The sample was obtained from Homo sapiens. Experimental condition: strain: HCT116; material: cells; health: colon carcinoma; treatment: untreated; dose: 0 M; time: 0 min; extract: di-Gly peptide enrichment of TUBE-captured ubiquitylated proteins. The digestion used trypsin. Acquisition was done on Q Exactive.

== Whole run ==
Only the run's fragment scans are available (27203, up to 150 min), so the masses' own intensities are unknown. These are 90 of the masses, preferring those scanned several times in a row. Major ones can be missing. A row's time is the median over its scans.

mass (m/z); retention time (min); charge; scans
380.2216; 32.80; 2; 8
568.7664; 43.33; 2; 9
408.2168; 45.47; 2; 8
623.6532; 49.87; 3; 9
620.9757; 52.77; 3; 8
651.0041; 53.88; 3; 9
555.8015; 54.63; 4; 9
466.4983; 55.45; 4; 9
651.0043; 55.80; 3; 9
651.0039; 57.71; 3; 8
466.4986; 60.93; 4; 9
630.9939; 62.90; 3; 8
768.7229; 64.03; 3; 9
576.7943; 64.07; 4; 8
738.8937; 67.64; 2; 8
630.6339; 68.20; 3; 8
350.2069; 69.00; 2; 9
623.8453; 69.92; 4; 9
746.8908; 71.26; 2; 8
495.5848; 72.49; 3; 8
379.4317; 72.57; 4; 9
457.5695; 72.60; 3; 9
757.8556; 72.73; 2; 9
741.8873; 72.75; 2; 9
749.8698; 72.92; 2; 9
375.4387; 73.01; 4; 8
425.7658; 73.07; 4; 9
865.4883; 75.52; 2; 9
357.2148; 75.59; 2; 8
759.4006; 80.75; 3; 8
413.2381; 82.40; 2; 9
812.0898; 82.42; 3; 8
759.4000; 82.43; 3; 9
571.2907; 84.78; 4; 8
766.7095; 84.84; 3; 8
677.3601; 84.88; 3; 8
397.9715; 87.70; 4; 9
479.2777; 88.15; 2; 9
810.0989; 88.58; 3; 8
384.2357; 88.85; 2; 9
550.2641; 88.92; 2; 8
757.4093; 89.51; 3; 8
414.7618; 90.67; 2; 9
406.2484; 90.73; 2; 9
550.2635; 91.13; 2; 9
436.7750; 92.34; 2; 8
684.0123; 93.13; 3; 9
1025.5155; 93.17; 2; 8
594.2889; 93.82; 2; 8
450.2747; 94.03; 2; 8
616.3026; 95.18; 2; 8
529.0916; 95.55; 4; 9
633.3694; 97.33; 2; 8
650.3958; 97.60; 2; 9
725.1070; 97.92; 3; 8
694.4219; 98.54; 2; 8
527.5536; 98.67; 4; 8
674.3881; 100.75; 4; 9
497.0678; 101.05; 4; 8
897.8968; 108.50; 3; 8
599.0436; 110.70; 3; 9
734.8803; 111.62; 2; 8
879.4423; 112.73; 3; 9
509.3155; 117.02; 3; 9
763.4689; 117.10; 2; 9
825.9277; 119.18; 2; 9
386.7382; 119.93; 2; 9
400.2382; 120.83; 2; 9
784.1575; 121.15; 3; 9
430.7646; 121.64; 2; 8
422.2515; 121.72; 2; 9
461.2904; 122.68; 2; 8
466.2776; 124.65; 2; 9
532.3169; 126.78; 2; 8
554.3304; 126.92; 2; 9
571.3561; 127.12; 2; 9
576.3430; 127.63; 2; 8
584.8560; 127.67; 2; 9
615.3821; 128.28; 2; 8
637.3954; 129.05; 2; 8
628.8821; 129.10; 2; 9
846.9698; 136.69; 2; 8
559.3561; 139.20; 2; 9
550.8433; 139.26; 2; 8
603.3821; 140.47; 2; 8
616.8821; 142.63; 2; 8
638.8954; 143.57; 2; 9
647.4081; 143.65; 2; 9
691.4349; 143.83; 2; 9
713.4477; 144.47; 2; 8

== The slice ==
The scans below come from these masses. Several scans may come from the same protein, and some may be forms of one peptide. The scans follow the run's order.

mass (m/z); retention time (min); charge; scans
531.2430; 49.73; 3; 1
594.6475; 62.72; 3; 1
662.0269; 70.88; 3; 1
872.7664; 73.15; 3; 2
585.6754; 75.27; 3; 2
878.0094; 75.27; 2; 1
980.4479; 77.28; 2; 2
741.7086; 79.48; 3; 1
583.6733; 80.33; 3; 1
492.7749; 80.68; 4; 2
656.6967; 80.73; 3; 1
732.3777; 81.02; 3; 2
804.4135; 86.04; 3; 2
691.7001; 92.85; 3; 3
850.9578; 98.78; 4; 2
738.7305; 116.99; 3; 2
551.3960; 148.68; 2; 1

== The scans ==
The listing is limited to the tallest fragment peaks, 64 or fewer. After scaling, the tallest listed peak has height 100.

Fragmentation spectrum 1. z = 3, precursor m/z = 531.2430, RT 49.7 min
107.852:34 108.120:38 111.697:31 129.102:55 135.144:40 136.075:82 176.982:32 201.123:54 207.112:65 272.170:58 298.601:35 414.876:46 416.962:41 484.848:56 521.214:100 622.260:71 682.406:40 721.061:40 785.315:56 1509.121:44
Possible sequences:
1) KDSK[GG]YAYTGEC[Carbamidomethyl]R (80%)
2) K[GG]DSKYAYTGEC[Carbamidomethyl]R (10%)
Protein: DNA-directed RNA polymerase II subunit RPB2 (POLR2B, P30876)
Annotation, assuming the first:
  521.214 y4
  622.260 y5
  785.315 y6
  136.075 Imm-Y

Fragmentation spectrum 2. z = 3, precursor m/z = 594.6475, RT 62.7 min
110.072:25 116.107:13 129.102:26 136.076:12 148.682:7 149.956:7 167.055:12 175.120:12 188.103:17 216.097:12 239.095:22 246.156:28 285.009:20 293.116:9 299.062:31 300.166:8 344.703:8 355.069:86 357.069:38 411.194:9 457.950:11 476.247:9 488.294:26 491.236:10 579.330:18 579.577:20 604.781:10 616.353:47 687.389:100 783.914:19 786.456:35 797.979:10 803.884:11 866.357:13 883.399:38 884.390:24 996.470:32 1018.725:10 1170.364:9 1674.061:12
Possible sequences:
1) NTSSHVQELVAQK[GG]AR (99%)
Protein: E3 ubiquitin-protein ligase RFWD3 (RFWD3, Q6PCD5)
Annotation:
  175.120 y1
  246.156 y2
  488.294 y3
  616.353 y4
  687.389 y5
  786.456 y6
  783.914 y13 2+
  216.097 b2
  883.399 b8
  996.470 b9
  300.166 y4-NH3 2+
  866.357 b8-NH3
  188.103 a2
  110.072 Imm-H

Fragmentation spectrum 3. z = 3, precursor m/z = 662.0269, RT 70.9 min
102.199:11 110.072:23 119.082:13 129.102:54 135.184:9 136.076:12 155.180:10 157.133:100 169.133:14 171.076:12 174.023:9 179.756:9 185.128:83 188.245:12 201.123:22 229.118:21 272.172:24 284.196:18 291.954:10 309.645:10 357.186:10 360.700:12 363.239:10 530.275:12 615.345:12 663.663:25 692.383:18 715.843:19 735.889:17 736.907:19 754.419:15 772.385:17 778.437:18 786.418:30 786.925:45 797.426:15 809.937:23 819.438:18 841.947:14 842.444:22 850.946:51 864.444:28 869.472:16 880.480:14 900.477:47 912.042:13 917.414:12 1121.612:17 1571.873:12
Possible sequences:
1) ALVETSYVK[GG]VLHHM[Oxidation]VK (90%)
Protein: Melanoma-associated antigen 3 (MAGEA3, P43357)
Annotation:
  530.275 y4
  1121.612 y8
  692.383 y10 2+
  735.889 y11 2+
  786.418 y12 2+
  850.946 y13 2+
  900.477 y14 2+
  185.128 b2
  284.196 b3
  129.102 y1-H2O
  754.419 y12-CH4SO 2+
  841.947 y13-H2O 2+
  842.444 y13-NH3 2+
  157.133 a2
  201.123 int(VE-CO)
  229.118 int(VE)
  110.072 Imm-H
  136.076 Imm-Y
  786.925 y12 2+ isotope

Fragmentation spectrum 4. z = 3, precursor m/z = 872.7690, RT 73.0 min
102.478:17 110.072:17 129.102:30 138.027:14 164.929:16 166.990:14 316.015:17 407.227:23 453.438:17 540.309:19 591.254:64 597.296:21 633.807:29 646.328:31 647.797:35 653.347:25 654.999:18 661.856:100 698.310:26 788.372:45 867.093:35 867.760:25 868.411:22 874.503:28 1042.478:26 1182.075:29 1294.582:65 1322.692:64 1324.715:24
Possible sequences:
1) SKTEDHEEAGPLPTK[GG]VNLAHSEI (60%)
Protein: Transmembrane protein 59 (TMEM59, Q9BXS4), if the peptide is right
Annotation:
  1322.692 y11
  661.856 y11 2+
  698.310 b6
  591.254 b11 2+
  1294.582 b12
  647.797 b12 2+
  653.347 y11-NH3 2+
  867.093 precursor-NH3 3+
  540.309 int(PTK[GG]V)
  110.072 Imm-H

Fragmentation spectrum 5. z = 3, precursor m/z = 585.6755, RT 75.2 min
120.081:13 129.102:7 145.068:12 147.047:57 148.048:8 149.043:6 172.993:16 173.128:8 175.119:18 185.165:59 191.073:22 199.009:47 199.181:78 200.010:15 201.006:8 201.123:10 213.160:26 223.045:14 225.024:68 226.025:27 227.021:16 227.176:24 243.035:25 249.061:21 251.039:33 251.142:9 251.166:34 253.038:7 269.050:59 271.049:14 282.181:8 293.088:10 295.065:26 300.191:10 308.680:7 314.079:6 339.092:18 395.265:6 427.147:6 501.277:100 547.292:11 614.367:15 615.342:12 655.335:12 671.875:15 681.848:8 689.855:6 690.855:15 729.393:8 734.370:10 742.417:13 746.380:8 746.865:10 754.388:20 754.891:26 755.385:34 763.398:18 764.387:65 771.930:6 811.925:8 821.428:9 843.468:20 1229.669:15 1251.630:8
Possible sequences:
1) LVSLIGSK[GG]TQIPTQR (99%)
Protein: Proteasome subunit alpha type-1 (PSMA1, P25786)
Annotation:
  175.119 y1
  501.277 y4
  251.142 y4 2+
  614.367 y5
  742.417 y6
  843.468 y7
  1229.669 y10
  615.342 y10 2+
  671.875 y11 2+
  771.930 y13 2+
  213.160 b2
  300.191 b3
  282.181 b3-H2O
  395.265 b4-H2O
  185.165 a2

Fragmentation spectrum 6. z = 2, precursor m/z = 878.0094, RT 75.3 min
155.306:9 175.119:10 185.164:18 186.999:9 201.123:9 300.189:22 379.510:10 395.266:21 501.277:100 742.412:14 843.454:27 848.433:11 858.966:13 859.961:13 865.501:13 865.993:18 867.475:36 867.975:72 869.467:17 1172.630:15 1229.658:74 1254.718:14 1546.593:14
The same neutral mass as scan 5, at another charge and at about the same time. The peaks in common include that scan's b3, y1, y4, y6, y7 and y10.
Possible sequences:
1) LVSLIGSK[GG]TQIPTQR (99%)
Protein: Proteasome subunit alpha type-1 (PSMA1, P25786)
Annotation:
  175.119 y1
  501.277 y4
  742.412 y6
  843.454 y7
  1172.630 y9
  1229.658 y10
  300.189 b3
  1254.718 b11
  395.266 b4-H2O
  185.164 a2
  201.123 int(SL)

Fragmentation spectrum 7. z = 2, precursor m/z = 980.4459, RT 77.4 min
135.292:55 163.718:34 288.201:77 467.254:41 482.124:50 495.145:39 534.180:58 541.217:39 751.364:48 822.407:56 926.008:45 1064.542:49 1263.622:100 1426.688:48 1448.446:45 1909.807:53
Possible sequences:
1) [Acetyl]-M[Oxidation]ESGAYGAAK[GG]AGGSFDLR (90%)
Protein: Synaptogyrin-2 (SYNGR2, O43760)
Annotation:
  288.201 y2
  751.364 y7
  822.407 y8
  1064.542 y9
  1263.622 y12
  1426.688 y13
  534.180 b5

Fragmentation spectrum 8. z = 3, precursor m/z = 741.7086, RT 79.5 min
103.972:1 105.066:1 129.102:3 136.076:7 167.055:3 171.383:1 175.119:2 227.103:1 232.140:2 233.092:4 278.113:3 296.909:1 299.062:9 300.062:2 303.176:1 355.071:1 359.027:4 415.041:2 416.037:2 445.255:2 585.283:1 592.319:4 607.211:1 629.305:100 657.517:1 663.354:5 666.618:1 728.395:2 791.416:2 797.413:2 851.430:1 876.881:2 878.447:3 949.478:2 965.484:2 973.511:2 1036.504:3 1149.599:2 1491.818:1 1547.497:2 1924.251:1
Possible sequences:
1) YNPEQTK[GG]VLSASQAFAAQR (99%)
Protein: 1-acyl-sn-glycerol-3-phosphate acyltransferase epsilon (AGPAT5, Q9NUQ2)
Annotation:
  175.119 y1
  303.176 y2
  445.255 y4
  592.319 y5
  663.354 y6
  791.416 y7
  878.447 y8
  949.478 y9
  1036.504 y10
  1149.599 y11
  973.511 y17 2+
  278.113 b2
  629.305 b10-NH3 2+
  227.103 int(PE)
  797.413 int(PEQTK[GG]V)
  136.076 Imm-Y

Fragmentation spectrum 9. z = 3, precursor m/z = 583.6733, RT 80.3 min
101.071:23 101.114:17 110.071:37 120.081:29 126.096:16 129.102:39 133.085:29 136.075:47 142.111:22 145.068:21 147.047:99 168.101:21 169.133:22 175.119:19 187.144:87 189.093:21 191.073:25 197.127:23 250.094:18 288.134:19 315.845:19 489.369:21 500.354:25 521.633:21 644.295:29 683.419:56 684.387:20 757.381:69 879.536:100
Possible sequences:
1) TK[GG]DGQILPVPNVVVR (85%)
Protein: Protein RCC2 (RCC2, Q9P258)
Annotation:
  175.119 y1
  683.419 y6
  879.536 y8
  644.295 b5
  757.381 b6
  101.071 Imm-Q

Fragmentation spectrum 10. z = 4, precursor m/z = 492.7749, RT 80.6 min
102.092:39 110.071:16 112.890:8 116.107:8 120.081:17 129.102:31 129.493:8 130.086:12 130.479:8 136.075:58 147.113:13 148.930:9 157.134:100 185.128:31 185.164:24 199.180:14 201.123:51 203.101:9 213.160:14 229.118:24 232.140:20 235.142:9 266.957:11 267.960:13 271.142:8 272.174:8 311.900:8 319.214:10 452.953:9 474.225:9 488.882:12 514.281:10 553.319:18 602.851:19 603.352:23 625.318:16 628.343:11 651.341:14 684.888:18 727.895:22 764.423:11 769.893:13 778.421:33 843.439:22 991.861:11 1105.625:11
Against scan 3, the neutral mass is about 15.99 Da lighter. Shared peaks include that scan's b2. Moved by the same mass, divided by the ion's charge: that scan's y8 to 1105.625, y12 2+ to 778.421.
Possible sequences:
1) ALVETSYVK[GG]VLHHMVK (99%)
Protein: Melanoma-associated antigen 3 (MAGEA3, P43357)
Annotation:
  147.113 y1
  651.341 y5
  764.423 y6
  1105.625 y8
  553.319 y8 2+
  602.851 y9 2+
  778.421 y12 2+
  185.128 b2
  514.281 b5
  727.895 b12 2+
  129.102 y1-H2O
  130.086 y1-NH3
  157.134 a2
  185.164 int(LV-CO)
  201.123 int(VE-CO)
  213.160 int(LV)
  229.118 int(VE)
  110.071 Imm-H
  136.075 Imm-Y
  603.352 y9 2+ isotope

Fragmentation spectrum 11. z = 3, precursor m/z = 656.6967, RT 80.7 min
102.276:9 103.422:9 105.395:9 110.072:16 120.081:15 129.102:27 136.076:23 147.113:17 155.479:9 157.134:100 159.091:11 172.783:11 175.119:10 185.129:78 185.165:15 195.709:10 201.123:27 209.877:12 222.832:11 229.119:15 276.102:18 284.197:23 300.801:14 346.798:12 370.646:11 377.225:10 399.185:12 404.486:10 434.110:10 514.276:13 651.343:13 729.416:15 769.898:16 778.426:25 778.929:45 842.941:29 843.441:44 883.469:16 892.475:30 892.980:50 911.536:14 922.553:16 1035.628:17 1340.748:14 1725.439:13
Same neutral mass as scan 10, in a different charge state and at about the same time. Shared peaks include that scan's b2, y1, y5 and y12 2+.
Possible sequences:
1) ALVETSYVK[GG]VLHHMVK (90%)
Protein: Melanoma-associated antigen 3 (MAGEA3, P43357)
Annotation:
  147.113 y1
  377.225 y3
  514.276 y4
  651.343 y5
  778.426 y12 2+
  842.941 y13 2+
  892.475 y14 2+
  185.129 b2
  284.197 b3
  129.102 y1-H2O
  769.898 y12-NH3 2+
  883.469 y14-H2O 2+
  157.134 a2
  201.123 int(VE-CO)
  229.119 int(VE)
  110.072 Imm-H
  136.076 Imm-Y
  778.929 y12 2+ isotope
  843.441 y13 2+ isotope
  892.980 y14 2+ isotope

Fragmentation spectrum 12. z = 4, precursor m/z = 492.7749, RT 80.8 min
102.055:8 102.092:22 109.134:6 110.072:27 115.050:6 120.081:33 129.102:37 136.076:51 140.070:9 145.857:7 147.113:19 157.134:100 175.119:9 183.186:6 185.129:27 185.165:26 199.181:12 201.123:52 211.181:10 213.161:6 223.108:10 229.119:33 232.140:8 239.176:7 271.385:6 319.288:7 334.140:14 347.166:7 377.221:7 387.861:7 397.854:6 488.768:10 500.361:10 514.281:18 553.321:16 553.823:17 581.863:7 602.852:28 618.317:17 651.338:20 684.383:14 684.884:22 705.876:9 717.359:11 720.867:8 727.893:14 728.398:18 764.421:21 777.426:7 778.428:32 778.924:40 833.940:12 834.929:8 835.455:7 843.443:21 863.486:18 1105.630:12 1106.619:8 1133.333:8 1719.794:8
Same precursor as scan 10 and at about the same time. Recurring here: scan 10's b12 2+, y1, y5, y6, y8, y8 2+, y9 2+ and y12 2+.
Possible sequences:
1) ALVETSYVK[GG]VLHHMVK (99%)
Protein: Melanoma-associated antigen 3 (MAGEA3, P43357)
Annotation:
  147.113 y1
  377.221 y3
  651.338 y5
  764.421 y6
  863.486 y7
  1105.630 y8
  553.321 y8 2+
  602.852 y9 2+
  684.383 y10 2+
  778.428 y12 2+
  185.129 b2
  514.281 b5
  727.893 b12 2+
  129.102 y1-H2O
  833.940 y13-H2O 2+
  157.134 a2
  185.165 int(LV-CO)
  201.123 int(VE-CO)
  213.161 int(LV)
  229.119 int(VE)
  102.055 Imm-E
  110.072 Imm-H
  136.076 Imm-Y
  553.823 y8 2+ isotope
  684.884 y10 2+ isotope
  728.398 b12 2+ isotope
  778.924 y12 2+ isotope

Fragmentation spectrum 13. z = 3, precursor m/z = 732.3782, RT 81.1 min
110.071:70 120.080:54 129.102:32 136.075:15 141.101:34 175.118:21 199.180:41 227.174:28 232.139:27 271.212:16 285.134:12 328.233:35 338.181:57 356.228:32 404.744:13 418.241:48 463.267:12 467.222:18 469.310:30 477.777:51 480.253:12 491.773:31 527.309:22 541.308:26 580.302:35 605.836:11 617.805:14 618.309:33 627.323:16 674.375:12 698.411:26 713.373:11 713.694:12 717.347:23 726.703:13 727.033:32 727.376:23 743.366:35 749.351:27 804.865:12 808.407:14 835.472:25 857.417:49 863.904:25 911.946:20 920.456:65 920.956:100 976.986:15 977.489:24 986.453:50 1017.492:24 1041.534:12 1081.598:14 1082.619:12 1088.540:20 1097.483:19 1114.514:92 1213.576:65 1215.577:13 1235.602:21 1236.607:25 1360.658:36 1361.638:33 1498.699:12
Possible sequences:
1) K[GG]LLTQHFVQENYLEYR (99%)
Protein: Melanoma-associated antigen 3 (MAGEA3, P43357)
Annotation:
  175.118 y1
  338.181 y2
  467.222 y3
  580.302 y4
  743.366 y5
  857.417 y6
  986.453 y7
  1114.514 y8
  1213.576 y9
  1360.658 y10
  749.351 y11 2+
  863.904 y13 2+
  920.456 y14 2+
  976.986 y15 2+
  356.228 b2
  469.310 b3
  698.411 b5
  835.472 b6
  418.241 b6 2+
  491.773 b7 2+
  1081.598 b8
  541.308 b8 2+
  808.407 b12 2+
  1097.483 y8-NH3
  804.865 y12-NH3 2+
  911.946 y14-NH3 2+
  920.956 b14-NH3 2+
  328.233 a2
  726.703 precursor-NH3 3+
  199.180 int(LL-CO)
  227.174 int(LL)
  285.134 int(HF)
  480.253 int(LTQH)
  110.071 Imm-H
  120.080 Imm-F
  136.075 Imm-Y
  727.033 precursor-NH3 3+ isotope
  977.489 y15 2+ isotope

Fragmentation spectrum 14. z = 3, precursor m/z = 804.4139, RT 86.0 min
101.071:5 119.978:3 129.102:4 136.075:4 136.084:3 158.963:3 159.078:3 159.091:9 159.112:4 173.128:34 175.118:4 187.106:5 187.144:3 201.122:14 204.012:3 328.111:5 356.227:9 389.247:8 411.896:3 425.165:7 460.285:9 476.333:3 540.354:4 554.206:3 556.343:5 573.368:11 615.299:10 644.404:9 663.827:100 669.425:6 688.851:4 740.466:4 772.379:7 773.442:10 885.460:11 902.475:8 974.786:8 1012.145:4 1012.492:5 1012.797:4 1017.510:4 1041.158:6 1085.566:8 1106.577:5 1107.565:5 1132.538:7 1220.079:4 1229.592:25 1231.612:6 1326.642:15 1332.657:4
Possible sequences:
1) TVLK[GG]LASEEPPDDEEALATIR (99%)
Protein: Ataxin-10 (ATXN10, Q9UBB4)
Annotation:
  175.118 y1
  389.247 y3
  460.285 y4
  573.368 y5
  644.404 y6
  773.442 y7
  1017.510 y9
  1132.538 y10
  1229.592 y11
  615.299 y11 2+
  1326.642 y12
  663.827 y12 2+
  201.122 b2
  556.343 b4
  669.425 b5
  740.466 b6
  1085.566 b9
  885.460 y8-NH3
  688.851 b12-H2O 2+
  173.128 a2
  328.111 int(PDD)
  356.227 int(LK[GG])
  425.165 int(PPDD)
  554.206 int(PPDDE)

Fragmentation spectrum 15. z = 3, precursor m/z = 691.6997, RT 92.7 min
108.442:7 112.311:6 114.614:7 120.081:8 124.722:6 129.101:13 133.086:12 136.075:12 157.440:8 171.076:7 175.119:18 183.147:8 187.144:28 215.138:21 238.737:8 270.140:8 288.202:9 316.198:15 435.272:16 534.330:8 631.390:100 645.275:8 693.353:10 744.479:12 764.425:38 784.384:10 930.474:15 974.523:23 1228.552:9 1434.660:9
Possible sequences:
1) ITSDEPLTK[GG]DDIPVFLR (99%)
Protein: Ataxin-10 (ATXN10, Q9UBB4)
Annotation:
  175.119 y1
  288.202 y2
  435.272 y3
  534.330 y4
  631.390 y5
  316.198 y5 2+
  744.479 y6
  974.523 y8
  764.425 y12 2+
  215.138 b2
  187.144 a2
  784.384 int(PLTK[GG]DD)
  120.081 Imm-F

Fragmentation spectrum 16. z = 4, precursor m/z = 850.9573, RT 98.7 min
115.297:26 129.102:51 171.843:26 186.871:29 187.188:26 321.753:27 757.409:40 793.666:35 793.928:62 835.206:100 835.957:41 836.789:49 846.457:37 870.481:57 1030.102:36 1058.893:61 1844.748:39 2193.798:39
Possible sequences: unassigned

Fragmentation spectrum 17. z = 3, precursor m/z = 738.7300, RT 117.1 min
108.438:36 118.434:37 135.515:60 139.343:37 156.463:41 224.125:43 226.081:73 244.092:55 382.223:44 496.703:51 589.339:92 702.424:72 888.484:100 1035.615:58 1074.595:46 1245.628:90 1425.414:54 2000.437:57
Possible sequences:
1) ENAPAIIFIDEIDAIATK[GG]R (90%)
Protein: 26S proteasome regulatory subunit 6B (PSMC4, P43686)
Annotation:
  589.339 y4
  702.424 y5
  888.484 y7
  1245.628 y10
  244.092 b2
  226.081 b2-H2O

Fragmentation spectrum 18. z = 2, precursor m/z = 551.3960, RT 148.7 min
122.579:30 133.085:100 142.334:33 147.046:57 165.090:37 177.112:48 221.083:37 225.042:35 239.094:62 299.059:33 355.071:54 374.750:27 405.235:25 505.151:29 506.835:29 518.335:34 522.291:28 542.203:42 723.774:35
Possible sequences: unassigned

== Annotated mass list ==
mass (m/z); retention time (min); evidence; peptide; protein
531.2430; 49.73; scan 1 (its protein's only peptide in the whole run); KDSK[GG]YAYTGEC[Carbamidomethyl]R (site uncertain); POLR2B (rests on one peptide)
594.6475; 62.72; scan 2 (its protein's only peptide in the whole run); NTSSHVQELVAQK[GG]AR; RFWD3 (rests on one peptide)
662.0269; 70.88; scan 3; ALVETSYVK[GG]VLHHM[Oxidation]VK; MAGEA3
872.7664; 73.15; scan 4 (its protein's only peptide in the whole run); SKTEDHEEAGPLPTK[GG]VNLAHSEI (uncertain); TMEM59, if the peptide is right (rests on one peptide)
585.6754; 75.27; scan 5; LVSLIGSK[GG]TQIPTQR; PSMA1
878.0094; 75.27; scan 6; LVSLIGSK[GG]TQIPTQR; PSMA1
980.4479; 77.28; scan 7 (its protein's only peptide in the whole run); [Acetyl]-M[Oxidation]ESGAYGAAK[GG]AGGSFDLR; SYNGR2 (rests on one peptide)
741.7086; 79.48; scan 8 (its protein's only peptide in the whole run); YNPEQTK[GG]VLSASQAFAAQR; AGPAT5 (rests on one peptide)
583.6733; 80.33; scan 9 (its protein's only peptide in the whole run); TK[GG]DGQILPVPNVVVR; RCC2 (rests on one peptide)
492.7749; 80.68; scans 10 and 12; ALVETSYVK[GG]VLHHMVK; MAGEA3
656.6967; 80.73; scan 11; ALVETSYVK[GG]VLHHMVK; MAGEA3
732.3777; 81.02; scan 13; K[GG]LLTQHFVQENYLEYR; MAGEA3
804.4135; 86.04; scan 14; TVLK[GG]LASEEPPDDEEALATIR; ATXN10
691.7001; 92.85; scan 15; ITSDEPLTK[GG]DDIPVFLR; ATXN10
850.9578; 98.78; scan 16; unassigned; -
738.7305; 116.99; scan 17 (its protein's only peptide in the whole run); ENAPAIIFIDEIDAIATK[GG]R; PSMC4 (rests on one peptide)
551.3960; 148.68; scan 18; unassigned; -

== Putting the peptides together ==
- Scans 3, 10, 11, 12 and 13: 2 peptides of Melanoma-associated antigen 3 (MAGEA3, P43357). These scans cover residues 244-259 and 277-292 of its 314 residues.
- Scans 14 and 15: 2 peptides of Ataxin-10 (ATXN10, Q9UBB4). These scans cover residues 254-270 and 285-305 of its 475 residues.